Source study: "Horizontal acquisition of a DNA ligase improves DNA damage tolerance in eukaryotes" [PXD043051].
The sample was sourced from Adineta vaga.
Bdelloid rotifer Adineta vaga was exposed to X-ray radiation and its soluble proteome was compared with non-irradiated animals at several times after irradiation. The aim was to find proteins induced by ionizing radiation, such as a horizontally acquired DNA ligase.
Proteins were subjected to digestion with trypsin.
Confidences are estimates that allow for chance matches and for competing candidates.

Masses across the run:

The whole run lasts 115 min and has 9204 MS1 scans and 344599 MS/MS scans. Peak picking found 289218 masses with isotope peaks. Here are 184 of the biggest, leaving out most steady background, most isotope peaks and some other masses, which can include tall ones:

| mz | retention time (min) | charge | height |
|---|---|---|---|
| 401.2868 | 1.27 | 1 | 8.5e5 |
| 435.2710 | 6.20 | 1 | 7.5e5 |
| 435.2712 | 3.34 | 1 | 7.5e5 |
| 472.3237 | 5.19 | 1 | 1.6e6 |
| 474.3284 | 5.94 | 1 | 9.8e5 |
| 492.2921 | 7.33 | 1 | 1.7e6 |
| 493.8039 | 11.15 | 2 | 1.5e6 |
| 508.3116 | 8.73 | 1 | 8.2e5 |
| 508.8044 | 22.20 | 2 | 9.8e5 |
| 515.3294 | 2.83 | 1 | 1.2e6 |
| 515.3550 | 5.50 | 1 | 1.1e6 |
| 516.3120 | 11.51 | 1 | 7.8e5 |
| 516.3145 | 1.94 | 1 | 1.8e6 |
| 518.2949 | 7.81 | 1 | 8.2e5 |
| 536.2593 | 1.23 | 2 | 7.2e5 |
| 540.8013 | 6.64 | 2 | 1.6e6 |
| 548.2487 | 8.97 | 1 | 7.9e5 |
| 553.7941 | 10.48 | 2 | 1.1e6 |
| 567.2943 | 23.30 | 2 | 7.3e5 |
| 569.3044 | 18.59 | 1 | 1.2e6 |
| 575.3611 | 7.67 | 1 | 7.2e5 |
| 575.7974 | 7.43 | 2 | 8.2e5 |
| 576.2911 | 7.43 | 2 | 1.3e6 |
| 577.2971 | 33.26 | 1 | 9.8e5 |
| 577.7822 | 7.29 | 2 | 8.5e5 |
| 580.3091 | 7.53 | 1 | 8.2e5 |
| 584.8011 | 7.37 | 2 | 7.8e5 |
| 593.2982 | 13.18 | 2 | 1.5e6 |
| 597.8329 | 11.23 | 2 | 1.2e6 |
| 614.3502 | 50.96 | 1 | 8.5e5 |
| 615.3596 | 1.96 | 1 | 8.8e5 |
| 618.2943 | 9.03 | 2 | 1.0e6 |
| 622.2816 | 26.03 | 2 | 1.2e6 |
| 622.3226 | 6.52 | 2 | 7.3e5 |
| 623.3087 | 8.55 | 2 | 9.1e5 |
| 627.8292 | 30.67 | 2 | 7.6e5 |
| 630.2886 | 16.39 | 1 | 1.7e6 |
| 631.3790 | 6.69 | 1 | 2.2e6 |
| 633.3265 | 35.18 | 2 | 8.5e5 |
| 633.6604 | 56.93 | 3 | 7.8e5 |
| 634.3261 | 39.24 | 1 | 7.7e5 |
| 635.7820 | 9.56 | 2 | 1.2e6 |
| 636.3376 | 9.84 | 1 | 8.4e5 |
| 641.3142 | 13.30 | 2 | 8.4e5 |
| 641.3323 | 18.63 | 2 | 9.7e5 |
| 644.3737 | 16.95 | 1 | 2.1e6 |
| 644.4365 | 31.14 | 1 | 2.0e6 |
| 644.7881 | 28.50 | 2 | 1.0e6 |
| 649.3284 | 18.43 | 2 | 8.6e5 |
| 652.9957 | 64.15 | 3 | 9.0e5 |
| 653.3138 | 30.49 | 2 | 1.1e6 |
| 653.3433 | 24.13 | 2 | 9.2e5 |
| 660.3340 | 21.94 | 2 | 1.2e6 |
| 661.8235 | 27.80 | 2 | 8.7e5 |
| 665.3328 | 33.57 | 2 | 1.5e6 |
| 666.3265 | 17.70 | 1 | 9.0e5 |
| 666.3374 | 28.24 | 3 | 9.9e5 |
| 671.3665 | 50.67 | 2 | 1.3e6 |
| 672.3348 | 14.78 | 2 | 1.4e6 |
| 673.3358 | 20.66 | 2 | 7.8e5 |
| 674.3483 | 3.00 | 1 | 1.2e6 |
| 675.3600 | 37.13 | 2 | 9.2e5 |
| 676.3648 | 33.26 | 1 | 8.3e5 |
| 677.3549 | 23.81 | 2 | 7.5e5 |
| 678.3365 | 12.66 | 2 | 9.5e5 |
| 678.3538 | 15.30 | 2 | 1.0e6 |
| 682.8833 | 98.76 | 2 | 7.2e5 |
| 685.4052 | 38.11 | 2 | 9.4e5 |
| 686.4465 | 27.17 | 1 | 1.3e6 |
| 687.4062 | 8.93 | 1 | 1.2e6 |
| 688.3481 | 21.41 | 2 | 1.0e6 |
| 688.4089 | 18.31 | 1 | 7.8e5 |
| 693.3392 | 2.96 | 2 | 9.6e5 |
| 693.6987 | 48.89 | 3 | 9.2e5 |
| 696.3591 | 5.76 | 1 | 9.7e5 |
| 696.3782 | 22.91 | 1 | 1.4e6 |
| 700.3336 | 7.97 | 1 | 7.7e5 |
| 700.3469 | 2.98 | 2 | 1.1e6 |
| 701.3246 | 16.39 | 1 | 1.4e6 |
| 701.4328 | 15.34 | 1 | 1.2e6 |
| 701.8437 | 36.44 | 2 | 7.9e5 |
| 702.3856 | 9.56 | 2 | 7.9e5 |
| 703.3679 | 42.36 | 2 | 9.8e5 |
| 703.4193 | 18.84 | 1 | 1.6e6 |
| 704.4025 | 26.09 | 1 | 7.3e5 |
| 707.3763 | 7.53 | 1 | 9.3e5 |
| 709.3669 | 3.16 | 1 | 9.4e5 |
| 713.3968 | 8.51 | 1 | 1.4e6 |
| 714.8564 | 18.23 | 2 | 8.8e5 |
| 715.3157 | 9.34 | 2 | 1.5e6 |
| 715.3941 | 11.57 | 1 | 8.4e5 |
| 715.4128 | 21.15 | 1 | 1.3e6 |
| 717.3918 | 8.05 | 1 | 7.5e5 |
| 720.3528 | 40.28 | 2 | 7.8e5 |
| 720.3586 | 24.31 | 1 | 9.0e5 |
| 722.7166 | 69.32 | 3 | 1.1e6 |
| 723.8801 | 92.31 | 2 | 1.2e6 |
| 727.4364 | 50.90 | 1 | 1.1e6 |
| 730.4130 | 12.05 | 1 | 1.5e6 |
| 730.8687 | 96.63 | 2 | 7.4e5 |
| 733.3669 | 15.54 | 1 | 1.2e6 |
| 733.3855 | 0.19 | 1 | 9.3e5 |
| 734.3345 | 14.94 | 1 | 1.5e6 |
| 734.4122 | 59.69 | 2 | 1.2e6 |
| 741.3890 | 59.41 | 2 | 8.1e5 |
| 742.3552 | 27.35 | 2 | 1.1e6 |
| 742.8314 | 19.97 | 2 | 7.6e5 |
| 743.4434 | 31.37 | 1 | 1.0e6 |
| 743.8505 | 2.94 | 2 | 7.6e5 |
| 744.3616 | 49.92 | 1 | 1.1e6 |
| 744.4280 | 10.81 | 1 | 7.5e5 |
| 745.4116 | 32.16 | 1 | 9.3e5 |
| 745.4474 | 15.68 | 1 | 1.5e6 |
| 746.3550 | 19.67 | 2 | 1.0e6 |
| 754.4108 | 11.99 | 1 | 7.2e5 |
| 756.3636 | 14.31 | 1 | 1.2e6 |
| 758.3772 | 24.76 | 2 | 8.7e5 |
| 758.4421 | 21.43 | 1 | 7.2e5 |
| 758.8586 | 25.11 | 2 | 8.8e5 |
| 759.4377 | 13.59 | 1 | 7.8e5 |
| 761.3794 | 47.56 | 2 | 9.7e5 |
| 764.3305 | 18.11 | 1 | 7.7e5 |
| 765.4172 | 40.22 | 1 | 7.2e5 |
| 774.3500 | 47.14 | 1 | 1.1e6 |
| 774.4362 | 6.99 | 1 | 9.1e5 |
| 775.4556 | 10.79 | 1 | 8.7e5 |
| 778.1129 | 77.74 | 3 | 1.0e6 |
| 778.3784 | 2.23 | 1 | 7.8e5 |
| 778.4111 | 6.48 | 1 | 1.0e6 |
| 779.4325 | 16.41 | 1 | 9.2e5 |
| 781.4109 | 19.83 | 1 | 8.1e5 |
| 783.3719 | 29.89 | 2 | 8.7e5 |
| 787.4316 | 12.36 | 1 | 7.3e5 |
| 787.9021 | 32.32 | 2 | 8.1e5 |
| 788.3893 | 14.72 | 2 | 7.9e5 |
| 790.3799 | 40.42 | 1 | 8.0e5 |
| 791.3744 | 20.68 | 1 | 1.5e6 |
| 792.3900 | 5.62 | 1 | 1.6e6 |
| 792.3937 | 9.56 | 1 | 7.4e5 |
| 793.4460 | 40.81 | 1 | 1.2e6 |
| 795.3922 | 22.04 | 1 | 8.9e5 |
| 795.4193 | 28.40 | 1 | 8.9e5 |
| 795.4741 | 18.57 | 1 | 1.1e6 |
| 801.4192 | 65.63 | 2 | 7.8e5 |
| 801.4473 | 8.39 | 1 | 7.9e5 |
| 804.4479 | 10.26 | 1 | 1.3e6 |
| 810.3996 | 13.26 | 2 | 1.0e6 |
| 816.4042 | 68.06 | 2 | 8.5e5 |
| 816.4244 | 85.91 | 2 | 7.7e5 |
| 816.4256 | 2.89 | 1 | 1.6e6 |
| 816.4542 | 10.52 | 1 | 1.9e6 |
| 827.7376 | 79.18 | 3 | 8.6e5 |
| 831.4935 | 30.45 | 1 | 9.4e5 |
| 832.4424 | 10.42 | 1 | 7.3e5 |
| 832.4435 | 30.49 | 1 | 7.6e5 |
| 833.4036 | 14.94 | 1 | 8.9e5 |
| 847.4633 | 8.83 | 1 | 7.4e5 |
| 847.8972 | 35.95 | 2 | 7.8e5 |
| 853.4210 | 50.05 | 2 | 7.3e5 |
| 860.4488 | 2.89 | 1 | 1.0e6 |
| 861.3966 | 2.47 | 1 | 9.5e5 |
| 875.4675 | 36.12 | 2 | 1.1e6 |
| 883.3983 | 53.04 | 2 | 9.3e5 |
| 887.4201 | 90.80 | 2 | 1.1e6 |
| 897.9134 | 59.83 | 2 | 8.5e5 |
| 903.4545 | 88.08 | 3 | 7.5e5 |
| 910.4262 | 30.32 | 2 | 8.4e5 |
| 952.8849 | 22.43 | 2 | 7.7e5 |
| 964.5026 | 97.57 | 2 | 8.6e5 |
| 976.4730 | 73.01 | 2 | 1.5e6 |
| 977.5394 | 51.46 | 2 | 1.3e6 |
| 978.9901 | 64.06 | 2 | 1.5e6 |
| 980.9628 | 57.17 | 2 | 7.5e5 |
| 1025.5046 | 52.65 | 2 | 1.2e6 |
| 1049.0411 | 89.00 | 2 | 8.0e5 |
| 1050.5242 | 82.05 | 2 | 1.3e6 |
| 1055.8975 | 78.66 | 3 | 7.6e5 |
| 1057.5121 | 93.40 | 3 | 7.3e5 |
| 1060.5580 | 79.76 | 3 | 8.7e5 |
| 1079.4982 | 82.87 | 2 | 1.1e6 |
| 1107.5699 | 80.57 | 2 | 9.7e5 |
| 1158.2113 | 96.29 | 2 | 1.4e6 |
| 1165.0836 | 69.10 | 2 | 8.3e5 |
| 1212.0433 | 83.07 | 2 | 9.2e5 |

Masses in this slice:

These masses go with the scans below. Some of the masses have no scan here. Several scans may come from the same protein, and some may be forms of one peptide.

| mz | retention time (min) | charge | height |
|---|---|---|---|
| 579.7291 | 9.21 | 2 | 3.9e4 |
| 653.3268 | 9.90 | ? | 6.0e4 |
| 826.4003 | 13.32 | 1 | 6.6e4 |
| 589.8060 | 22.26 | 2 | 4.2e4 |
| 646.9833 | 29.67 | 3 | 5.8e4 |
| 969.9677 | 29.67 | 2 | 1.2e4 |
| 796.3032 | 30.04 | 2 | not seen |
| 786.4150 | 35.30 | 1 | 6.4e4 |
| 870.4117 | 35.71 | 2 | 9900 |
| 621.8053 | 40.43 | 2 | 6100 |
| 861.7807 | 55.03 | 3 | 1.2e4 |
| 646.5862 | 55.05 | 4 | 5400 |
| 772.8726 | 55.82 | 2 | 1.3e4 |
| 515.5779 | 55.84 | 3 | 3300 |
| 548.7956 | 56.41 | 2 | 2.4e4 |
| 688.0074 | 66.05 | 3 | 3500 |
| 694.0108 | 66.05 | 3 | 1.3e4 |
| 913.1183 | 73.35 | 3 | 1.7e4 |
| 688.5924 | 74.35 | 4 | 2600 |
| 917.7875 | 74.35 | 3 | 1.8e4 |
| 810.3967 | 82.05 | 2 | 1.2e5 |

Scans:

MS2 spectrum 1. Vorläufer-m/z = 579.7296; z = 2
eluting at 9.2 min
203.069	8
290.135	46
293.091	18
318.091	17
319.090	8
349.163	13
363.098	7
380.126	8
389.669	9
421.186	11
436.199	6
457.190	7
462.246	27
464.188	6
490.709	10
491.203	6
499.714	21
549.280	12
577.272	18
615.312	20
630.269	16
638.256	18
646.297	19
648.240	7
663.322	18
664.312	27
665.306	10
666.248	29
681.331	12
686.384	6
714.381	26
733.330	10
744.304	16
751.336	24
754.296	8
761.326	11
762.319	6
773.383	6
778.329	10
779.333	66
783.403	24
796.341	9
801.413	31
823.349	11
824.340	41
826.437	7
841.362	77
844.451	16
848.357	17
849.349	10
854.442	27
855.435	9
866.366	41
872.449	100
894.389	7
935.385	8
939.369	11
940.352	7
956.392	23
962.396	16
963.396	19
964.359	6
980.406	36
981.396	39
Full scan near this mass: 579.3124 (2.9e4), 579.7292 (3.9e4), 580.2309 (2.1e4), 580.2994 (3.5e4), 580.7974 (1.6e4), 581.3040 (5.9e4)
Shortlist: {"SDDPNHISNC[Carbamidomethyl]": "99%"}
Source protein: EF-hand domain-containing protein (EDS130_LOCUS25620, A0A815BNI8, Adineta ricciae)
Marked peaks: 293.091 (y2); 380.126 (y3); 630.269 (y5); 744.304 (y6); 841.362 (y7); 421.186 (y7^2+); 956.392 (y8); 203.069 (b2); 318.091 (b3); 666.248 (b6); 779.333 (b7); 866.366 (b8); 980.406 (b9); 490.709 (b9^2+); 363.098 (y3-NH3); 823.349 (y7-H2O); 824.340 (y7-NH3); 939.369 (y8-NH3); 648.240 (b6-H2O); 761.326 (b7-H2O); 848.357 (b8-H2O); 849.349 (b8-NH3); 962.396 (b9-H2O); 963.396 (b9-NH3); 638.256 (a6); 751.336 (a7); 349.163 (int PNH); 462.246 (int PNHI); 464.188 (int DPNH); 549.280 (int PNHIS); 663.322 (int PNHISN)

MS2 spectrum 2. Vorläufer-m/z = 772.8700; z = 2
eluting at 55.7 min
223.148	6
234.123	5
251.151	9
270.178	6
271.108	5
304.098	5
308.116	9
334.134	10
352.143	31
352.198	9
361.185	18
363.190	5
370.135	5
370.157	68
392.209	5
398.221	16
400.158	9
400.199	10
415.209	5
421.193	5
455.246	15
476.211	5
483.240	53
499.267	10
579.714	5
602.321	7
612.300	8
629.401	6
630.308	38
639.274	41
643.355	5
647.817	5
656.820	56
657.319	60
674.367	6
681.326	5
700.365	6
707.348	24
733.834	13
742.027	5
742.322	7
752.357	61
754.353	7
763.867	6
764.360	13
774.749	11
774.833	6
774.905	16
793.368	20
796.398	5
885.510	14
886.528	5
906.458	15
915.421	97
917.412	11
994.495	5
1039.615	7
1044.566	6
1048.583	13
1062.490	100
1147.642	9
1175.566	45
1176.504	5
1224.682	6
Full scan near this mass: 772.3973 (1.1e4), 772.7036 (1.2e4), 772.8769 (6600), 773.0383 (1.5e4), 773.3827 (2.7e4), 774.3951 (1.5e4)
Shortlist: {"MTHLFYLYDADR": "99%"}
Source protein: EF-hand domain-containing protein (EDS130_LOCUS25620, A0A815BNI8, Adineta ricciae)
Marked peaks: 361.185 (y3); 476.211 (y4); 639.274 (y5); 752.357 (y6); 915.421 (y7); 1062.490 (y8); 1175.566 (y9); 656.820 (y10^2+); 707.348 (y11^2+); 370.157 (b3); 483.240 (b4); 630.308 (b5); 793.368 (b6); 906.458 (b7); 647.817 (y10-H2O^2+); 352.143 (b3-H2O); 612.300 (b5-H2O); 455.246 (a4); 763.867 (prec-H2O^2+); 764.360 (prec-NH3^2+); 251.151 (int HL); 352.198 (int THL); 398.221 (int HLF); 499.267 (int THLF); 657.319 (y10^2+ isotope)

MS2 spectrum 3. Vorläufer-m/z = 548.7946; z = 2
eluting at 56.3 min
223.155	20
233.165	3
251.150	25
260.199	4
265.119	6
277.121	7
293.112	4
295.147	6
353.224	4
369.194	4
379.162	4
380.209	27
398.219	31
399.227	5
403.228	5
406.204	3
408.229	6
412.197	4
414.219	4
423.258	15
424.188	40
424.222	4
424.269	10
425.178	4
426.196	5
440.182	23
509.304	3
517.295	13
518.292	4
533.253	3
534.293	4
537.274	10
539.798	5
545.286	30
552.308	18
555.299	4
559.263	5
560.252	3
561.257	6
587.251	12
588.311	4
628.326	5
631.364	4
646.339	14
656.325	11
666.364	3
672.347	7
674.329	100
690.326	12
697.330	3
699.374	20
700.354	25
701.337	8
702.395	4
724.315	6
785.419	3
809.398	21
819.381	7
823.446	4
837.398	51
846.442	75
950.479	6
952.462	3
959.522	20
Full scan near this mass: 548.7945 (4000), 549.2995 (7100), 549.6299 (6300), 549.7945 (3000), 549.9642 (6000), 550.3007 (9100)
Shortlist: {"HLFFEYLK": "99%"}
Source protein: a variant or close relative of EF-hand domain-containing protein (EDS130_LOCUS25620, A0A815BNI8, Adineta ricciae)
Marked peaks: 260.199 (y2); 423.258 (y3); 552.308 (y4); 699.374 (y5); 846.442 (y6); 959.522 (y7); 251.150 (b2); 398.219 (b3); 545.286 (b4); 674.329 (b5); 837.398 (b6); 950.479 (b7); 534.293 (y4-H2O); 380.209 (b3-H2O); 656.325 (b5-H2O); 819.381 (b6-H2O); 223.155 (a2); 517.295 (a4); 646.339 (a5); 809.398 (a6); 539.798 (prec-H2O^2+); 265.119 (int EY-CO); 277.121 (int FE); 293.112 (int EY); 408.229 (int LFF); 424.188 (int FFE); 440.182 (int FEY); 537.274 (int LFFE); 587.251 (int FFEY)

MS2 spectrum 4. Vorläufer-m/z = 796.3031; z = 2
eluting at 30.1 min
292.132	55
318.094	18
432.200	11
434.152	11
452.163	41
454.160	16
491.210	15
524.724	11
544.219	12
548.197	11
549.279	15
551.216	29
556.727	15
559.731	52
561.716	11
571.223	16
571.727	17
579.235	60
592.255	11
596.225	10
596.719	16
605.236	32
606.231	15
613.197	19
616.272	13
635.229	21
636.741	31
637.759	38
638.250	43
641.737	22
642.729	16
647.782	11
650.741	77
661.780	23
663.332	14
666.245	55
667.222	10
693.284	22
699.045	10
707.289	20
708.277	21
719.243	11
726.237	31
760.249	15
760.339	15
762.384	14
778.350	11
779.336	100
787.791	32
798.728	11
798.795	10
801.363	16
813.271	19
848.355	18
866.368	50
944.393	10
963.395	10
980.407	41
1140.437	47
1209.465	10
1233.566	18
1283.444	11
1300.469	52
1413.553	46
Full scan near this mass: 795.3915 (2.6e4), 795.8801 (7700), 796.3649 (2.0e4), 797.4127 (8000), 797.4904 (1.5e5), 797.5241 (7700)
Relative to scan 1, the neutral mass is about 433.15 Da heavier. Recurring here: that scan's b3, b6, b7, b8 and b9. Moved by the same mass, divided by the ion's charge: that scan's b9^2+ to 707.289 (b12^2+ here), y2 to 726.237 (y5 here), y3 to 813.271 (y6 here), y7^2+ to 637.759 (y10^2+ here).
Shortlist: {"SDDPNHISNC[Carbamidomethyl]C[Carbamidomethyl]LC[Carbamidomethyl]": "99%"}
Source protein: EF-hand domain-containing protein (EDS130_LOCUS25620, A0A815BNI8, Adineta ricciae)
Marked peaks: 292.132 (y2); 452.163 (y3); 726.237 (y5); 813.271 (y6); 637.759 (y10^2+); 318.094 (b3); 666.245 (b6); 779.336 (b7); 866.368 (b8); 980.407 (b9); 1140.437 (b10); 1300.469 (b11); 650.741 (b11^2+); 1413.553 (b12); 707.289 (b12^2+); 434.152 (y3-H2O); 848.355 (b8-H2O); 561.716 (b10-H2O^2+); 1283.444 (b11-NH3); 641.737 (b11-H2O^2+); 638.250 (a6); 787.791 (prec-NH3^2+); 548.197 (int NC[Carbamidomethyl]C[Carbamidomethyl]L); 549.279 (int PNHIS)

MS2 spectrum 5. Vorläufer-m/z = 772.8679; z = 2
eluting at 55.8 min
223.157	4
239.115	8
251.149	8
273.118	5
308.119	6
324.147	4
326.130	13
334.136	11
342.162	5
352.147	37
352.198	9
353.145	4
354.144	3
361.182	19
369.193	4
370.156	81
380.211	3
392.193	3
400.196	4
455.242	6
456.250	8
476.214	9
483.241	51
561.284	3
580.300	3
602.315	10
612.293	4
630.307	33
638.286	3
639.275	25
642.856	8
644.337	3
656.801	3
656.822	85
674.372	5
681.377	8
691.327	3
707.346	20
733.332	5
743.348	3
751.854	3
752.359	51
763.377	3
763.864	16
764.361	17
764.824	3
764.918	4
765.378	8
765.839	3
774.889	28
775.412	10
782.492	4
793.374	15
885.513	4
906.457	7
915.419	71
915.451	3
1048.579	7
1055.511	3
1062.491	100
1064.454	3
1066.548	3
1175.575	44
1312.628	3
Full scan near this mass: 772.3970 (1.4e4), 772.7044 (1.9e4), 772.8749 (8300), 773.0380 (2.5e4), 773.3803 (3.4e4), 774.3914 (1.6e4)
Same precursor as scan 2 and at about the same time. Shared peaks include scan 2's y4, y5, y6, y7, y8, y9, y10^2+ and y11^2+.
Shortlist: {"MTHLFYLYDADR": "99%"}
Source protein: EF-hand domain-containing protein (EDS130_LOCUS25620, A0A815BNI8, Adineta ricciae)
Marked peaks: 361.182 (y3); 476.214 (y4); 639.275 (y5); 752.359 (y6); 915.419 (y7); 1062.491 (y8); 1175.575 (y9); 1312.628 (y10); 656.822 (y10^2+); 707.346 (y11^2+); 370.156 (b3); 483.241 (b4); 630.307 (b5); 793.374 (b6); 906.457 (b7); 273.118 (y2-NH3); 352.147 (b3-H2O); 612.293 (b5-H2O); 342.162 (a3); 455.242 (a4); 602.315 (a5); 765.378 (a6); 763.864 (prec-H2O^2+); 764.361 (prec-NH3^2+); 223.157 (int HL-CO); 239.115 (int TH); 251.149 (int HL); 352.198 (int THL); 561.284 (int HLFY)

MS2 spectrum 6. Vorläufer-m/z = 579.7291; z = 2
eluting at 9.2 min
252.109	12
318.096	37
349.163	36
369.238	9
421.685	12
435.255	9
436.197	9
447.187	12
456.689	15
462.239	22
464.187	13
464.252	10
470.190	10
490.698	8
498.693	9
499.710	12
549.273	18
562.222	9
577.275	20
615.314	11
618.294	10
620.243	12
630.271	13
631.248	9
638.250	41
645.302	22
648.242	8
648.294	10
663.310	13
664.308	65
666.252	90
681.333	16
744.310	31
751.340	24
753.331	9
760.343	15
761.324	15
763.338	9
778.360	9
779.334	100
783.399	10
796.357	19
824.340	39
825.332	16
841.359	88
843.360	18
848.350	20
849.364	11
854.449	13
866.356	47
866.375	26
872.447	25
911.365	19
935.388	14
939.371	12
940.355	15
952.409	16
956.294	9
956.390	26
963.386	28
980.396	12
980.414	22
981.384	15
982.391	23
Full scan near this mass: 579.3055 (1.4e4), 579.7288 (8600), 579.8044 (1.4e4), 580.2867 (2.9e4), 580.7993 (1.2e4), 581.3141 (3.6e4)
Same precursor as scan 1 and at about the same time. Shared peaks include that scan's b7, b8, b9, b9^2+, y5, y6, y7 and y8.
Shortlist: {"SDDPNHISNC[Carbamidomethyl]": "99%"}
Source protein: EF-hand domain-containing protein (EDS130_LOCUS25620, A0A815BNI8, Adineta ricciae)
Marked peaks: 630.271 (y5); 744.310 (y6); 841.359 (y7); 956.390 (y8); 318.096 (b3); 666.252 (b6); 779.334 (b7); 866.356 (b8); 980.414 (b9); 490.698 (b9^2+); 824.340 (y7-NH3); 939.371 (y8-NH3); 470.190 (y8-NH3^2+); 648.242 (b6-H2O); 761.324 (b7-H2O); 848.350 (b8-H2O); 963.386 (b9-NH3); 638.250 (a6); 751.340 (a7); 952.409 (a9); 252.109 (int NH); 349.163 (int PNH); 464.187 (int DPNH)

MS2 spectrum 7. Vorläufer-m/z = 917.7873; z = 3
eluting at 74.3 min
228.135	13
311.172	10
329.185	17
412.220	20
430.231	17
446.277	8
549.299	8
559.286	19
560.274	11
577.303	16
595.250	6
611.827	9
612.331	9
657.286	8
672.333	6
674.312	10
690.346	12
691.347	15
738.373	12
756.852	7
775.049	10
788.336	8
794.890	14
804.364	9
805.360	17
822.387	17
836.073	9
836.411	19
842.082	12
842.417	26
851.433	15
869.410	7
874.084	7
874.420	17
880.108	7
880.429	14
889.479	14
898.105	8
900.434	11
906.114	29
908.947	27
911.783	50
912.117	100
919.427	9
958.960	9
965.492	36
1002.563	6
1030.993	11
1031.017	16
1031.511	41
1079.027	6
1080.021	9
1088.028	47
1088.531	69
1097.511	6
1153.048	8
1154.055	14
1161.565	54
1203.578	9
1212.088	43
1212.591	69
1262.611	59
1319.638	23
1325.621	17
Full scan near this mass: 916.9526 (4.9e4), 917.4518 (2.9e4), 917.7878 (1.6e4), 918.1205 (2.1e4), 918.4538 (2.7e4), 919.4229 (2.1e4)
Shortlist: {"INTTFNMIDLNHDGYIAKDEWLK": "50%", "INTTFNMIDLNHDGYIAKDEWIK": "50%"}
Source protein: EF-hand domain-containing protein (EDS130_LOCUS25620, A0A815BNI8, Adineta ricciae)
Marked peaks for the leading candidate: 446.277 (y3); 690.346 (y5); 889.479 (y7); 1002.563 (y8); 611.827 (y10^2+); 794.890 (y13^2+); 851.433 (y14^2+); 908.947 (y15^2+); 965.492 (y16^2+); 1031.017 (y17^2+); 1088.028 (y18^2+); 1161.565 (y19^2+); 1212.088 (y20^2+); 1262.611 (y21^2+); 842.082 (y21^3+); 1319.638 (y22^2+); 228.135 (b2); 329.185 (b3); 430.231 (b4); 577.303 (b5); 691.347 (b6); 822.387 (b7); 1031.511 (b18^2+); 672.333 (y5-H2O); 842.417 (y14-H2O^2+); 900.434 (y15-NH3^2+); 1079.027 (y18-H2O^2+); 1153.048 (y19-NH3^2+); 1203.578 (y20-NH3^2+); 311.172 (b3-H2O); 412.220 (b4-H2O); 559.286 (b5-H2O); 560.274 (b5-NH3); 674.312 (b6-NH3); 804.364 (b7-H2O); 805.360 (b7-NH3); 756.852 (b13-NH3^2+); 958.960 (b17-NH3^2+); 1080.021 (b19-H2O^2+); 911.783 (prec-H2O^3+); 912.117 (prec-NH3^3+); 612.331 (y10^2+ isotope); 1088.531 (y18^2+ isotope); 1212.591 (y20^2+ isotope)

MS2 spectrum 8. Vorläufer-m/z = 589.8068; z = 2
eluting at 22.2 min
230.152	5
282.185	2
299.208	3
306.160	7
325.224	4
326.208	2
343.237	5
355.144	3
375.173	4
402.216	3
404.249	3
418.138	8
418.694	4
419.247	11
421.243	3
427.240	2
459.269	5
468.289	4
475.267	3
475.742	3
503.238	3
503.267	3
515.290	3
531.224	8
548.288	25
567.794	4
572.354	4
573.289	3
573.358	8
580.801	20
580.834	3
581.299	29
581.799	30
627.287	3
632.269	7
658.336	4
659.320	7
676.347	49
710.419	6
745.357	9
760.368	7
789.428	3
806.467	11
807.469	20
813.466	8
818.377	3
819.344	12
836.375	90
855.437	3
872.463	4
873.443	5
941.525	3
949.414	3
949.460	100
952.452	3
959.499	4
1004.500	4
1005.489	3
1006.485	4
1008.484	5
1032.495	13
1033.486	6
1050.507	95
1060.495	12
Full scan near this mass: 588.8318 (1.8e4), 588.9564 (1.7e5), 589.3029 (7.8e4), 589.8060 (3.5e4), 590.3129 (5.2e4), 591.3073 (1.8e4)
Shortlist: {"KTLC[Carbamidomethyl]QEIMR": "99%"}
Source protein: EF-hand domain-containing protein (EDS130_LOCUS25620, A0A815BNI8, Adineta ricciae)
Marked peaks: 306.160 (y2); 419.247 (y3); 548.288 (y4); 676.347 (y5); 836.375 (y6); 418.694 (y6^2+); 949.460 (y7); 1050.507 (y8); 230.152 (b2); 343.237 (b3); 503.267 (b4); 760.368 (b6); 873.443 (b7); 1004.500 (b8); 402.216 (y3-NH3); 658.336 (y5-H2O); 659.320 (y5-NH3); 818.377 (y6-H2O); 819.344 (y6-NH3); 1032.495 (y8-H2O); 1033.486 (y8-NH3); 325.224 (b3-H2O); 326.208 (b3-NH3); 855.437 (b7-H2O); 580.801 (prec-H2O^2+); 581.299 (prec-NH3^2+); 375.173 (int TLC[Carbamidomethyl]); 418.138 (int C[Carbamidomethyl]QE); 531.224 (int LC[Carbamidomethyl]QE); 581.799 (prec-NH3^2+ isotope)

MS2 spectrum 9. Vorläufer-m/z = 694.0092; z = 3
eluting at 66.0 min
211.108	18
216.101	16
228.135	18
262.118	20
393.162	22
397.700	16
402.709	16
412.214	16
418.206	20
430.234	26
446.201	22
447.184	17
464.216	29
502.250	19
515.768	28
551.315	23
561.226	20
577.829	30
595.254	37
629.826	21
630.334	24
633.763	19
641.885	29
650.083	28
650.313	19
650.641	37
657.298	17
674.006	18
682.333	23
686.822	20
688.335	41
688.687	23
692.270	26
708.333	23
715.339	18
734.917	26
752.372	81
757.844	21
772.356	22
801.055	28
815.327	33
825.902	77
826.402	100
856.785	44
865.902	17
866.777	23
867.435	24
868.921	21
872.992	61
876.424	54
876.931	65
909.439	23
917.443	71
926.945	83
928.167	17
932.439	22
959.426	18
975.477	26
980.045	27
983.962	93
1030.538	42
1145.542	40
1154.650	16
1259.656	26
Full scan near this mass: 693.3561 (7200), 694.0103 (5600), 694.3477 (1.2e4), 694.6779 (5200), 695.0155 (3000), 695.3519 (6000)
Shortlist: {"INTTFNMIDLNHDGYIAK": "65%", "INTTFNMLDLNHDGYIAK": "30%"}
Source protein: EF-hand domain-containing protein (EDS130_LOCUS25620, A0A815BNI8, Adineta ricciae)
Marked peaks for the leading candidate: 551.315 (y5); 917.443 (y8); 1030.538 (y9); 515.768 (y9^2+); 1145.542 (y10); 629.826 (y11^2+); 752.372 (y13^2+); 825.902 (y14^2+); 876.424 (y15^2+); 926.945 (y16^2+); 983.962 (y17^2+); 228.135 (b2); 430.234 (b4); 686.822 (y12-NH3^2+); 867.435 (y15-H2O^2+); 211.108 (b2-NH3); 412.214 (b4-H2O); 688.335 (prec-NH3^3+); 464.216 (int NTTF); 826.402 (y14^2+ isotope); 876.931 (y15^2+ isotope)

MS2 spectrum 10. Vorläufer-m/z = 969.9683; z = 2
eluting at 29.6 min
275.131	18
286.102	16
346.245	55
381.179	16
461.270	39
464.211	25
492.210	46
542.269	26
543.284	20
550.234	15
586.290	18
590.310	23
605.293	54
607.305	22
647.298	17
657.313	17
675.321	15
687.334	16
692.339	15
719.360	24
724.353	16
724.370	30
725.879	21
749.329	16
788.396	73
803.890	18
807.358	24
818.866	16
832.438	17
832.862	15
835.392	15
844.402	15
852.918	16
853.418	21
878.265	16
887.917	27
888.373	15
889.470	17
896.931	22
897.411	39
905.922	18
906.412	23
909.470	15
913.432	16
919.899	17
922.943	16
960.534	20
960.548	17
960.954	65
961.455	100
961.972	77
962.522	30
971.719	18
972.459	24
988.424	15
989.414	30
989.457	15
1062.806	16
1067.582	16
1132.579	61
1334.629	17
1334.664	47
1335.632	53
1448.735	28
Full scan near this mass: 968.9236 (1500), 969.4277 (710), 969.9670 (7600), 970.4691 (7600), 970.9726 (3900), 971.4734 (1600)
Shortlist: {"SFEQISDGDKLEEDKAK": "99%"}
Source protein: a variant or close relative of EF-hand domain-containing protein (EDS130_LOCUS25620, A0A815BNI8, Adineta ricciae)
Marked peaks: 346.245 (y3); 461.270 (y4); 590.310 (y5); 719.360 (y6); 832.438 (y7); 960.534 (y8); 1132.579 (y10); 1334.629 (y12); 724.370 (y13^2+); 788.396 (y14^2+); 852.918 (y15^2+); 492.210 (b4); 605.293 (b5); 807.358 (b7); 675.321 (b12^2+); 896.931 (b16^2+); 844.402 (y15-NH3^2+); 887.917 (b16-H2O^2+); 464.211 (a4); 960.954 (prec-H2O^2+); 961.455 (prec-NH3^2+); 853.418 (y15^2+ isotope)

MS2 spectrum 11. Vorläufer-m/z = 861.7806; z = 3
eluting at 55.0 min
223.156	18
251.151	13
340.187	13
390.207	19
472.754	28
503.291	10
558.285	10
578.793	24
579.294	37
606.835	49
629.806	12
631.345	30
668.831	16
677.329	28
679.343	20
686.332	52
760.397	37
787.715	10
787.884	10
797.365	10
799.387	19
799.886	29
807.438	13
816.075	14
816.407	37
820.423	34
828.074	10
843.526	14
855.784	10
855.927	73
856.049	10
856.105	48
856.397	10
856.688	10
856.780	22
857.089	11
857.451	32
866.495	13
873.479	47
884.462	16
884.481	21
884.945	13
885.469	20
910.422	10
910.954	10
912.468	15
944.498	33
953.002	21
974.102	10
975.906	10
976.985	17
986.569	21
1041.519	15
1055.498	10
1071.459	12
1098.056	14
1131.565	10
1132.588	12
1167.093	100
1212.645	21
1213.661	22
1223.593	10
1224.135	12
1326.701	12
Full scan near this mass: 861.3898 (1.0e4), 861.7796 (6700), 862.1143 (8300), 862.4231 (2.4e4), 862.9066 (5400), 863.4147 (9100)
Shortlist: {"HLADELHKPDTNPEILEQLSQR": "99%"}
Source protein: a variant or close relative of EF-hand domain-containing protein (EDS130_LOCUS25620, A0A815BNI8, Adineta ricciae)
Marked peaks: 390.207 (y3); 503.291 (y4); 631.345 (y5); 760.397 (y6); 873.479 (y7); 986.569 (y8); 1212.645 (y10); 606.835 (y10^2+); 1326.701 (y11); 820.423 (y14^2+); 884.462 (y15^2+); 953.002 (y16^2+); 1131.565 (y19^2+); 1167.093 (y20^2+); 251.151 (b2); 679.343 (b6); 816.407 (b7); 944.498 (b8); 472.754 (b8^2+); 578.793 (b10^2+); 686.332 (b12^2+); 799.387 (b14^2+); 855.927 (b15^2+); 912.468 (b16^2+); 976.985 (b17^2+); 677.329 (b12-H2O^2+); 223.156 (a2); 855.784 (prec-H2O^3+); 856.105 (prec-NH3^3+); 340.187 (int PEI); 799.886 (b14^2+ isotope)

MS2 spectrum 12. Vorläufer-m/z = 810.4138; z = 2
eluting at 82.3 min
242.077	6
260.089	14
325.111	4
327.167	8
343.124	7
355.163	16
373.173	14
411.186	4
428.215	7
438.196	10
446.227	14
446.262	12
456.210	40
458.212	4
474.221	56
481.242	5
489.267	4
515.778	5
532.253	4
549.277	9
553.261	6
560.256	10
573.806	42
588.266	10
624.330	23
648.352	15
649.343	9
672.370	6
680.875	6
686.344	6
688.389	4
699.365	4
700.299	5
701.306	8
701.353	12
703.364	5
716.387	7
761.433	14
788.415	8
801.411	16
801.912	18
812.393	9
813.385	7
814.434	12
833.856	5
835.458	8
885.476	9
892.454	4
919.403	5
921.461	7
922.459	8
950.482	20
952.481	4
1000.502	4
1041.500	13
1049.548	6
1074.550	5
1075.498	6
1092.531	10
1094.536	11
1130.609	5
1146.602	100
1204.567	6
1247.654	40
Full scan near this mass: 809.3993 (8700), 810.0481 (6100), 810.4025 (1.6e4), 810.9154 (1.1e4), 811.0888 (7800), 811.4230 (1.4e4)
Shortlist: {"DGSITPVDFEILADK": "99%"}
Source protein: EF-hand domain-containing protein (EDS130_LOCUS25620, A0A815BNI8, Adineta ricciae)
Marked peaks: 446.262 (y4); 688.389 (y6); 835.458 (y7); 950.482 (y8); 1049.548 (y9); 1146.602 (y10); 573.806 (y10^2+); 1247.654 (y11); 624.330 (y11^2+); 680.875 (y12^2+); 260.089 (b3); 373.173 (b4); 474.221 (b5); 242.077 (b3-H2O); 355.163 (b4-H2O); 456.210 (b5-H2O); 553.261 (b6-H2O); 446.227 (a5); 801.411 (prec-H2O^2+); 588.266 (int PVDFE); 701.353 (int PVDFEI); 801.912 (prec-H2O^2+ isotope)

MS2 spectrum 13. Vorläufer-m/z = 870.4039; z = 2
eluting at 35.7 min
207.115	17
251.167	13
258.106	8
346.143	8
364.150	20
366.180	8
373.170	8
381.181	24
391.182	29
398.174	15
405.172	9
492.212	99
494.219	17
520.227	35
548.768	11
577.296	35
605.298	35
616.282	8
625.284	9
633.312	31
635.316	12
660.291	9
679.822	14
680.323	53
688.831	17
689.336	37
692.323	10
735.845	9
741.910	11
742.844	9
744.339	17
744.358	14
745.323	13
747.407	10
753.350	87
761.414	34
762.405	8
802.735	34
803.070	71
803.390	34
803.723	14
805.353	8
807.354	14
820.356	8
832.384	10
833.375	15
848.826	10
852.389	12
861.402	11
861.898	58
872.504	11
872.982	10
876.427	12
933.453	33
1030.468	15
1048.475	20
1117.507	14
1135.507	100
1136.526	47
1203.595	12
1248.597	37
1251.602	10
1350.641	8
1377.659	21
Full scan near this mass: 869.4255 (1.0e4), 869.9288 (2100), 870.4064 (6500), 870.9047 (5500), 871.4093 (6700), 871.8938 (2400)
Relative to scan 10, the neutral mass is about 199.13 Da lighter. Shared peaks include scan 10's b4, b5 and b7. Moved by the same mass: that scan's y5 to 391.182 (y3 here), y6 to 520.227 (y4 here), y7 to 633.312 (y5 here), y8 to 761.414 (y6 here), y10 to 933.453 (y8 here).
Shortlist: {"SFEQISDGDKLEEDK": "99%"}
Source protein: a variant or close relative of EF-hand domain-containing protein (EDS130_LOCUS25620, A0A815BNI8, Adineta ricciae)
Marked peaks: 391.182 (y3); 520.227 (y4); 633.312 (y5); 761.414 (y6); 876.427 (y7); 933.453 (y8); 1048.475 (y9); 1135.507 (y10); 1248.597 (y11); 688.831 (y12^2+); 753.350 (y13^2+); 364.150 (b3); 492.212 (b4); 605.298 (b5); 692.323 (b6); 807.354 (b7); 373.170 (y3-H2O); 616.282 (y5-NH3); 1030.468 (y9-H2O); 1117.507 (y10-H2O); 679.822 (y12-H2O^2+); 680.323 (y12-NH3^2+); 744.339 (y13-H2O^2+); 346.143 (b3-H2O); 207.115 (a2); 577.296 (a5); 861.402 (prec-H2O^2+); 861.898 (prec-NH3^2+)

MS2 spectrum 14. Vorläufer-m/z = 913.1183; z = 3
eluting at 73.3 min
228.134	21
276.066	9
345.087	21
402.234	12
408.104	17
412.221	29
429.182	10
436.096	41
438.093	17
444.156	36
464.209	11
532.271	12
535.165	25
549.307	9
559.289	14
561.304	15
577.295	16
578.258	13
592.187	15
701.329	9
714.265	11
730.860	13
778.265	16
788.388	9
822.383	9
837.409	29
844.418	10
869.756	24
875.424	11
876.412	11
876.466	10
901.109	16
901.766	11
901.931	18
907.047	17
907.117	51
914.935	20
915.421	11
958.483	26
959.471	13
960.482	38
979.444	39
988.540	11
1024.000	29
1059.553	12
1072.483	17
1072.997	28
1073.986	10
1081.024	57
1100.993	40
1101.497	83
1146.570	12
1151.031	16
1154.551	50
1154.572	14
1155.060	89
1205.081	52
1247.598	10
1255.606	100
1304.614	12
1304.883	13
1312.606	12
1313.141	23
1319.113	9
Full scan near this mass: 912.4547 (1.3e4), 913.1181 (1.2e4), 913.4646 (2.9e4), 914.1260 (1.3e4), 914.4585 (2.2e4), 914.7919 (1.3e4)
Shortlist: {"INTTFNMLDLNHDGYIAKDEWVK": "99%"}
Source protein: a variant or close relative of EF-hand domain-containing protein (EDS130_LOCUS25620, A0A815BNI8, Adineta ricciae)
Marked peaks: 561.304 (y4); 988.540 (y8); 730.860 (y12^2+); 844.418 (y14^2+); 901.931 (y15^2+); 958.483 (y16^2+); 1024.000 (y17^2+); 1081.024 (y18^2+); 1154.551 (y19^2+); 1205.081 (y20^2+); 1255.606 (y21^2+); 837.409 (y21^3+); 1312.606 (y22^2+); 875.424 (y22^3+); 228.134 (b2); 577.295 (b5); 822.383 (b7); 412.221 (b4-H2O); 559.289 (b5-H2O); 1146.570 (b10-NH3); 907.117 (prec-H2O^3+); 1155.060 (y19^2+ isotope)

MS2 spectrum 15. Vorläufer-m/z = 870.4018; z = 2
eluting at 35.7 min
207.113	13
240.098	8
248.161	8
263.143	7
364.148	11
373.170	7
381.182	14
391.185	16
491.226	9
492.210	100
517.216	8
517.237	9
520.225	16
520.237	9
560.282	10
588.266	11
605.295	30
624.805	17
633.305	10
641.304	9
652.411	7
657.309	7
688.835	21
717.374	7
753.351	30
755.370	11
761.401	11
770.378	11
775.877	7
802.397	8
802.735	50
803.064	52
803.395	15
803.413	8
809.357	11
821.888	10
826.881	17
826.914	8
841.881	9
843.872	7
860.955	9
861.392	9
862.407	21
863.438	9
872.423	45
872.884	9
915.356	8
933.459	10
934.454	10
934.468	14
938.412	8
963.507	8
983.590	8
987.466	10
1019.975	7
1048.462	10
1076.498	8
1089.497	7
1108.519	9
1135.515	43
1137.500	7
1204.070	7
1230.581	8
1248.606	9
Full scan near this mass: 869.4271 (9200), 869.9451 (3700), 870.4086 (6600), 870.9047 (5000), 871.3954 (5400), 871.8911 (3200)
Same precursor as scan 13 and at about the same time. Recurring here: that scan's y5, y6, y8, y9, y10, y11, y12^2+ and y13^2+.
Shortlist: {"SFEQISDGDKLEEDK": "99%"}
Source protein: a variant or close relative of EF-hand domain-containing protein (EDS130_LOCUS25620, A0A815BNI8, Adineta ricciae)
Marked peaks: 391.185 (y3); 520.225 (y4); 633.305 (y5); 761.401 (y6); 933.459 (y8); 1048.462 (y9); 1135.515 (y10); 1248.606 (y11); 624.805 (y11^2+); 688.835 (y12^2+); 753.351 (y13^2+); 826.881 (y14^2+); 364.148 (b3); 492.210 (b4); 605.295 (b5); 373.170 (y3-H2O); 1230.581 (y11-H2O); 588.266 (b5-NH3); 1089.497 (b10-H2O); 207.113 (a2); 861.392 (prec-H2O^2+)

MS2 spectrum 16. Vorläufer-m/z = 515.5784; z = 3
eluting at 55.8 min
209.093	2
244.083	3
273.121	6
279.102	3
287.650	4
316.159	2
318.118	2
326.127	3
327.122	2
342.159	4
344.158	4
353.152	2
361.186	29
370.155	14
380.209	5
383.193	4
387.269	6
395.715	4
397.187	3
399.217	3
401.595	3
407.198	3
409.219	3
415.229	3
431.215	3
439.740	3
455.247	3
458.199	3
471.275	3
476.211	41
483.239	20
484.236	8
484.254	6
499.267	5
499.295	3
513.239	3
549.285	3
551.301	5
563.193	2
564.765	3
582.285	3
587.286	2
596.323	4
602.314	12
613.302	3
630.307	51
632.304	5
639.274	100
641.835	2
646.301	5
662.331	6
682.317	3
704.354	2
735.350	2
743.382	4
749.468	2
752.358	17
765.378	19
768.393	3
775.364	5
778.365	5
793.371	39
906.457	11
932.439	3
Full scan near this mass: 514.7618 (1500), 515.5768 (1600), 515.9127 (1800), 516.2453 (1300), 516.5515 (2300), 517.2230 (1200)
The same neutral mass as scan 5, at another charge and at about the same time. Shared peaks include that scan's b4, b5, b6, b7, y3, y4, y5 and y6.
Shortlist: {"MTHLFYLYDADR": "99%"}
Source protein: EF-hand domain-containing protein (EDS130_LOCUS25620, A0A815BNI8, Adineta ricciae)
Marked peaks: 361.186 (y3); 476.211 (y4); 639.274 (y5); 752.358 (y6); 370.155 (b3); 483.239 (b4); 630.307 (b5); 793.371 (b6); 397.187 (b6^2+); 906.457 (b7); 273.121 (y2-NH3); 344.158 (y3-NH3); 458.199 (y4-H2O); 775.364 (b6-H2O); 342.159 (a3); 455.247 (a4); 602.314 (a5); 765.378 (a6); 499.267 (int THLF); 587.286 (int FYLY)

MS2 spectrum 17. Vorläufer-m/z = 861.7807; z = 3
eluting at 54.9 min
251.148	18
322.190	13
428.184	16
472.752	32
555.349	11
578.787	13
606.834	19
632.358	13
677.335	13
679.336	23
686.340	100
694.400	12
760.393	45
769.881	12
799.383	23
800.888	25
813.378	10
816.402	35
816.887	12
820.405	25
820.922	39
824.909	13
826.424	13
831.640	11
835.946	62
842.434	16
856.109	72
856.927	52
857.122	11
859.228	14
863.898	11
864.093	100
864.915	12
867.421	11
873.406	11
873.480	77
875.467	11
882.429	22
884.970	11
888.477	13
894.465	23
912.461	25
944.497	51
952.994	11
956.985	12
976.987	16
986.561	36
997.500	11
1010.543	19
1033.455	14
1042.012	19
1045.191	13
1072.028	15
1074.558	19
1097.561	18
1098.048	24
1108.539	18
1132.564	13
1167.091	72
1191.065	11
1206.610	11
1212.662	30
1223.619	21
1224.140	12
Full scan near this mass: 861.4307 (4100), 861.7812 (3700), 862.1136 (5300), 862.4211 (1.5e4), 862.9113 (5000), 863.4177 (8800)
Same precursor as scan 11 and at about the same time. Recurring here: that scan's y6, y7, y8, y10, y10^2+, y14^2+, y16^2+ and y20^2+.
Shortlist: {"HLADELHKPDTNPEILEQLSQR": "99%"}
Source protein: a variant or close relative of EF-hand domain-containing protein (EDS130_LOCUS25620, A0A815BNI8, Adineta ricciae)
Marked peaks: 760.393 (y6); 873.480 (y7); 986.561 (y8); 1212.662 (y10); 606.834 (y10^2+); 820.405 (y14^2+); 952.994 (y16^2+); 1167.091 (y20^2+); 1223.619 (y21^2+); 251.148 (b2); 322.190 (b3); 679.336 (b6); 816.402 (b7); 944.497 (b8); 472.752 (b8^2+); 578.787 (b10^2+); 686.340 (b12^2+); 799.383 (b14^2+); 912.461 (b16^2+); 976.987 (b17^2+); 1097.561 (b19^2+); 875.467 (y15-H2O^2+); 677.335 (b12-H2O^2+); 1132.564 (b20-NH3^2+); 856.109 (prec-NH3^3+)

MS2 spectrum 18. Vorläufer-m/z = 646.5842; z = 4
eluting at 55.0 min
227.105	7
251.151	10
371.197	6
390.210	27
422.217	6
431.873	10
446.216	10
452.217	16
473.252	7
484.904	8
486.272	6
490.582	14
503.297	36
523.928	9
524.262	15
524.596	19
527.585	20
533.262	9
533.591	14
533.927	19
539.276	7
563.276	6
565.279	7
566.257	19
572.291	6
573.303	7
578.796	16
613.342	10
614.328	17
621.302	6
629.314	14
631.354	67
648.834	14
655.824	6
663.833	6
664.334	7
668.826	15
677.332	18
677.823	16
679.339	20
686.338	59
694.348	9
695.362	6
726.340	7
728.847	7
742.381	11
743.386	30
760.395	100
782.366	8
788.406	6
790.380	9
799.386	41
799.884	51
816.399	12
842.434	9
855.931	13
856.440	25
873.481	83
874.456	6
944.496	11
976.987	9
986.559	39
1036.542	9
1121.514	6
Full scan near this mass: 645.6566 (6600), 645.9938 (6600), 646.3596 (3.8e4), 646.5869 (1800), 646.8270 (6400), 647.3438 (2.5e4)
Same neutral mass as scan 11, in a different charge state and at about the same time. Shared peaks include that scan's b15^2+, b17^2+, y3, y4, y5, y6, y7 and y8.
Shortlist: {"HLADELHKPDTNPEILEQLSQR": "99%"}
Source protein: a variant or close relative of EF-hand domain-containing protein (EDS130_LOCUS25620, A0A815BNI8, Adineta ricciae)
Marked peaks: 390.210 (y3); 503.297 (y4); 631.354 (y5); 760.395 (y6); 873.481 (y7); 986.559 (y8); 251.151 (b2); 566.257 (b5); 679.339 (b6); 816.399 (b7); 944.496 (b8); 578.796 (b10^2+); 629.314 (b11^2+); 686.338 (b12^2+); 799.386 (b14^2+); 533.262 (b14^3+); 855.931 (b15^2+); 976.987 (b17^2+); 694.348 (b18^3+); 486.272 (y4-NH3); 613.342 (y5-H2O); 614.328 (y5-NH3); 742.381 (y6-H2O); 677.332 (b12-H2O^2+); 677.823 (b12-NH3^2+); 790.380 (b14-H2O^2+); 788.406 (a7); 227.105 (int PE); 533.591 (b14^3+ isotope); 533.927 (b14^3+ 2nd isotope); 799.884 (b14^2+ isotope); 856.440 (b15^2+ isotope)

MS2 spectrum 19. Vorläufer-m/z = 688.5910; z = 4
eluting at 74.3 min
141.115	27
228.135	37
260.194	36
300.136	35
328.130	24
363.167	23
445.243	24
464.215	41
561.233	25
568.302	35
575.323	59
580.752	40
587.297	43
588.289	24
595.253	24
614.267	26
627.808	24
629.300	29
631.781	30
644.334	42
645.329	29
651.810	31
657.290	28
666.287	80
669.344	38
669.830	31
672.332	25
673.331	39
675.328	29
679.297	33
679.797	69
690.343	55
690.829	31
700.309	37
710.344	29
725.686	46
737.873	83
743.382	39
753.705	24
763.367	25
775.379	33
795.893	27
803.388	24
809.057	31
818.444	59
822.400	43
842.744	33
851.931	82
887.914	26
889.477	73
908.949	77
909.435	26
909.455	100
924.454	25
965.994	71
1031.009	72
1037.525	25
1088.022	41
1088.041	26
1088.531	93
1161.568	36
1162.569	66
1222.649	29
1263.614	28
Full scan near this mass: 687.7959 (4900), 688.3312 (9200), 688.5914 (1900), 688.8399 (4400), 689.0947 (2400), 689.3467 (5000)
Shortlist: {"INTTFNMIDLNHDGYIAKDEWLK": "50%", "INTTFNMIDLNHDGYIAKDEWIK": "50%"}
Source protein: EF-hand domain-containing protein (EDS130_LOCUS25620, A0A815BNI8, Adineta ricciae)
Marked peaks for the leading candidate: 260.194 (y2); 575.323 (y4); 690.343 (y5); 818.444 (y6); 889.477 (y7); 445.243 (y7^2+); 1222.649 (y10); 669.344 (y11^2+); 737.873 (y12^2+); 908.949 (y15^2+); 1031.009 (y17^2+); 1088.022 (y18^2+); 725.686 (y18^3+); 1161.568 (y19^2+); 228.135 (b2); 672.332 (y5-H2O); 673.331 (b6-H2O); 363.167 (int TFN); 464.215 (int NTTF); 909.455 (y15^2+ isotope); 1088.531 (y18^2+ isotope)

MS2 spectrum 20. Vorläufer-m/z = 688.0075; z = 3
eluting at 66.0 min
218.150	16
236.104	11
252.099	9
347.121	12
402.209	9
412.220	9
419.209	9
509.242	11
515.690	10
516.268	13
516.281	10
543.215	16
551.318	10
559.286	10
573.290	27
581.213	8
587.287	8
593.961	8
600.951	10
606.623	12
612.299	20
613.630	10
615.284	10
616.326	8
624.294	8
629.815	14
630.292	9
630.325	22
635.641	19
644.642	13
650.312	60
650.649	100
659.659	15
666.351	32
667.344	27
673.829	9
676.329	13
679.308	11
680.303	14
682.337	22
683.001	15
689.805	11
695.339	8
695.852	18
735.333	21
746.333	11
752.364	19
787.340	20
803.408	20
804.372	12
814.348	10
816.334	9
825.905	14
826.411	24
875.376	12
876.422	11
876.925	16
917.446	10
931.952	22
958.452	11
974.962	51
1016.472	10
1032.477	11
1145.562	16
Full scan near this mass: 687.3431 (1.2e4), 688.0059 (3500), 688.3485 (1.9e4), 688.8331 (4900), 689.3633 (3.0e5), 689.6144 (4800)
Shortlist: {"INT[Dehydrated]TFNMIDLNHDGYIAK": "40%", "INT[Dehydrated]TFNMLDLNHDGYIAK": "40%"}
Source protein: EF-hand domain-containing protein (EDS130_LOCUS25620, A0A815BNI8, Adineta ricciae)
Marked peaks for the leading candidate: 218.150 (y2); 551.318 (y5); 666.351 (y6); 803.408 (y7); 402.209 (y7^2+); 573.290 (y10^2+); 629.815 (y11^2+); 695.339 (y12^2+); 752.364 (y13^2+); 825.905 (y14^2+); 876.422 (y15^2+); 612.299 (y16^3+); 974.962 (y17^2+); 650.312 (y17^3+); 412.220 (b4); 559.286 (b5); 804.372 (b7); 917.446 (b8); 1032.477 (b9); 1145.562 (b10); 958.452 (b17^2+); 787.340 (b7-NH3); 682.337 (prec-NH3^3+); 650.649 (y17^3+ isotope); 826.411 (y14^2+ isotope); 876.925 (y15^2+ isotope)

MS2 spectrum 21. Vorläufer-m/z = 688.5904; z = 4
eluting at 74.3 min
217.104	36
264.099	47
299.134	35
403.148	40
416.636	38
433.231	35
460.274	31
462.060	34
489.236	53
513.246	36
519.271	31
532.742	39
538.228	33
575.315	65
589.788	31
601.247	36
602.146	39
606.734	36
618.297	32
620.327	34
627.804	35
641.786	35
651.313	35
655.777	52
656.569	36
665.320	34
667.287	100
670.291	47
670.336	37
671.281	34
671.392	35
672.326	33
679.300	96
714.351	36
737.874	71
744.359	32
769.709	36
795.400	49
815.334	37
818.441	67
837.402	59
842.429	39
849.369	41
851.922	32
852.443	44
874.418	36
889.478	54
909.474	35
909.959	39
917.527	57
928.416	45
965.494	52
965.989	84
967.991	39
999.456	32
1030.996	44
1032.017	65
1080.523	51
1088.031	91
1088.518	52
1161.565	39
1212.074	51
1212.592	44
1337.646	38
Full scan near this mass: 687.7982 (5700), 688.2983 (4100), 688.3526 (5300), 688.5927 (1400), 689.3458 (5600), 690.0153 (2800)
Shortlist: {"INTTFNMIDLNHDGYIAKDEWLK": "45%", "INTTFNMIDLNHDGYIAKDEWIK": "45%"}
Source protein: EF-hand domain-containing protein (EDS130_LOCUS25620, A0A815BNI8, Adineta ricciae)
Marked peaks for the leading candidate: 575.315 (y4); 818.441 (y6); 889.478 (y7); 737.874 (y12^2+); 965.494 (y16^2+); 1030.996 (y17^2+); 1088.031 (y18^2+); 1161.565 (y19^2+); 1212.074 (y20^2+); 672.326 (y5-H2O); 842.429 (y14-H2O^2+); 1080.523 (b19-NH3^2+); 965.989 (y16^2+ isotope)

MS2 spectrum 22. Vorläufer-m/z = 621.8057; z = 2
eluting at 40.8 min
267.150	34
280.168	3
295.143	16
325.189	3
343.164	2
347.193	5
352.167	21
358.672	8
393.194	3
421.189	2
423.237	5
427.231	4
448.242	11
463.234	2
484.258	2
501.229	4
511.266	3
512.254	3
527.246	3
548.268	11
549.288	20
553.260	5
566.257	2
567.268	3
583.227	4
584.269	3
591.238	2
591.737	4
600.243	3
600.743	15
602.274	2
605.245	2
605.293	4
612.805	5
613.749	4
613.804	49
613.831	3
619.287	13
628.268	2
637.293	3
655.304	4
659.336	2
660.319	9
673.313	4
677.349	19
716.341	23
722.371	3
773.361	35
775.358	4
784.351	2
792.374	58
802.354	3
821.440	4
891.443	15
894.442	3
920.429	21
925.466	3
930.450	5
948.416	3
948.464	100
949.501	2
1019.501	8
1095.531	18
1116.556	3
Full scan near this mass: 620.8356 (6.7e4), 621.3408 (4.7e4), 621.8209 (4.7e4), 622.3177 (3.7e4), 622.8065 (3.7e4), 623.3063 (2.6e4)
Shortlist: {"FFGVDQTTAEK": "99%"}
Source protein: a variant or close relative of EF-hand domain-containing protein (EDS130_LOCUS25620, A0A815BNI8, Adineta ricciae)
Marked peaks: 347.193 (y3); 448.242 (y4); 549.288 (y5); 677.349 (y6); 792.374 (y7); 891.443 (y8); 948.464 (y9); 1095.531 (y10); 548.268 (y10^2+); 295.143 (b2); 352.167 (b3); 566.257 (b5); 659.336 (y6-H2O); 660.319 (y6-NH3); 930.450 (y9-H2O); 267.150 (a2); 612.805 (prec-H2O^2+); 343.164 (int VDQ)

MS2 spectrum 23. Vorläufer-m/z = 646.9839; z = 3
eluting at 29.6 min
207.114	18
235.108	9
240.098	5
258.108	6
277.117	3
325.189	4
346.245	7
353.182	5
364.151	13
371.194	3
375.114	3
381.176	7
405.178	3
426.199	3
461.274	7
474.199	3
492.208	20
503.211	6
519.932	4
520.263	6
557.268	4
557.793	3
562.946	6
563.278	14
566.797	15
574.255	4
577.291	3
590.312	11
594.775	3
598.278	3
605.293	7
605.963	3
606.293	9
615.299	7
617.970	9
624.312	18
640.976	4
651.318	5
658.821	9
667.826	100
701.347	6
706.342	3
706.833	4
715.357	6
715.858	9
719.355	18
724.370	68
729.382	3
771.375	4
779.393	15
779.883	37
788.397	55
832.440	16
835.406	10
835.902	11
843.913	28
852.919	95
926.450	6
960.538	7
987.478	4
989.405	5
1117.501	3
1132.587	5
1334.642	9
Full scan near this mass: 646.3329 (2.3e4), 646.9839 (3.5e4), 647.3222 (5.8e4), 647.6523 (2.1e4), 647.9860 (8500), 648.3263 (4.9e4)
Same neutral mass as scan 10, at another charge and at about the same time. The peaks in common include scan 10's y6, y7, y8, y10, y12, y13^2+, y14^2+ and y15^2+.
Shortlist: {"SFEQISDGDKLEEDKAK": "99%"}
Source protein: a variant or close relative of EF-hand domain-containing protein (EDS130_LOCUS25620, A0A815BNI8, Adineta ricciae)
Marked peaks: 346.245 (y3); 461.274 (y4); 590.312 (y5); 719.355 (y6); 832.440 (y7); 960.538 (y8); 1132.587 (y10); 566.797 (y10^2+); 624.312 (y11^2+); 1334.642 (y12); 667.826 (y12^2+); 724.370 (y13^2+); 788.397 (y14^2+); 852.919 (y15^2+); 926.450 (y16^2+); 617.970 (y16^3+); 235.108 (b2); 364.151 (b3); 492.208 (b4); 605.293 (b5); 701.347 (y6-H2O); 557.793 (y10-H2O^2+); 615.299 (y11-H2O^2+); 658.821 (y12-H2O^2+); 715.357 (y13-H2O^2+); 715.858 (y13-NH3^2+); 779.393 (y14-H2O^2+); 779.883 (y14-NH3^2+); 843.913 (y15-H2O^2+); 474.199 (b4-H2O); 207.114 (a2); 640.976 (prec-H2O^3+); 240.098 (int EQ-H2O); 258.108 (int EQ); 277.117 (int FE); 353.182 (int EQI-H2O); 371.194 (int EQI); 375.114 (int SDGD); 405.178 (int FEQ)

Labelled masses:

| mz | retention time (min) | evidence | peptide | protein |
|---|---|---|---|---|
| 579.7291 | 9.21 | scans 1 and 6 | SDDPNHISNC[Carbamidomethyl] | EF-hand domain-containing protein (A0A815BNI8) |
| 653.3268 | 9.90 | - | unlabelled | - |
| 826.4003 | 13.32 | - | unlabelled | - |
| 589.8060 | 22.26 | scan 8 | KTLC[Carbamidomethyl]QEIMR | EF-hand domain-containing protein (A0A815BNI8) |
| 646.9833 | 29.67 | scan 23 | SFEQISDGDKLEEDKAK | a variant or close relative of EF-hand domain-containing protein (A0A815BNI8) |
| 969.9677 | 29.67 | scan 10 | SFEQISDGDKLEEDKAK | a variant or close relative of EF-hand domain-containing protein (A0A815BNI8) |
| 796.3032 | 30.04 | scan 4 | SDDPNHISNC[Carbamidomethyl]C[Carbamidomethyl]LC[Carbamidomethyl] | EF-hand domain-containing protein (A0A815BNI8) |
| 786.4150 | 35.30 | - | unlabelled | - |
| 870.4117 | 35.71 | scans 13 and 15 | SFEQISDGDKLEEDK | a variant or close relative of EF-hand domain-containing protein (A0A815BNI8) |
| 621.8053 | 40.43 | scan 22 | FFGVDQTTAEK | a variant or close relative of EF-hand domain-containing protein (A0A815BNI8) |
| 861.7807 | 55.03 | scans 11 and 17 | HLADELHKPDTNPEILEQLSQR | a variant or close relative of EF-hand domain-containing protein (A0A815BNI8) |
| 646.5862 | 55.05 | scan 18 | HLADELHKPDTNPEILEQLSQR | a variant or close relative of EF-hand domain-containing protein (A0A815BNI8) |
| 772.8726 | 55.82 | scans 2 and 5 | MTHLFYLYDADR | EF-hand domain-containing protein (A0A815BNI8) |
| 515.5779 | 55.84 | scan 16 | MTHLFYLYDADR | EF-hand domain-containing protein (A0A815BNI8) |
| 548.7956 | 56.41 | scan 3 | HLFFEYLK | a variant or close relative of EF-hand domain-containing protein (A0A815BNI8) |
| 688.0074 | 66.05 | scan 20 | INT[Dehydrated]TFNMIDLNHDGYIAK (I or L uncertain) | EF-hand domain-containing protein (A0A815BNI8) |
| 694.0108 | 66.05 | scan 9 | INTTFNMIDLNHDGYIAK (I or L uncertain) | EF-hand domain-containing protein (A0A815BNI8) |
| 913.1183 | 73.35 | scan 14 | INTTFNMLDLNHDGYIAKDEWVK | a variant or close relative of EF-hand domain-containing protein (A0A815BNI8) |
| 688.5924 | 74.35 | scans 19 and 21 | INTTFNMIDLNHDGYIAKDEWLK (I or L uncertain) | EF-hand domain-containing protein (A0A815BNI8) |
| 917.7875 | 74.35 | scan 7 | INTTFNMIDLNHDGYIAKDEWLK (I or L uncertain) | EF-hand domain-containing protein (A0A815BNI8) |
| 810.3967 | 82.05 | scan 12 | DGSITPVDFEILADK | EF-hand domain-containing protein (A0A815BNI8) |

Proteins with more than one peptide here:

- Scans 1, 2, 3, 4, 5, 6, 7, 8, 9, 10, 11, 12, 13, 14, 15, 16, 17, 18, 19, 20, 21, 22 and 23: 13 peptides of EF-hand domain-containing protein (EDS130_LOCUS25620, A0A815BNI8, Adineta ricciae) or of its close relatives.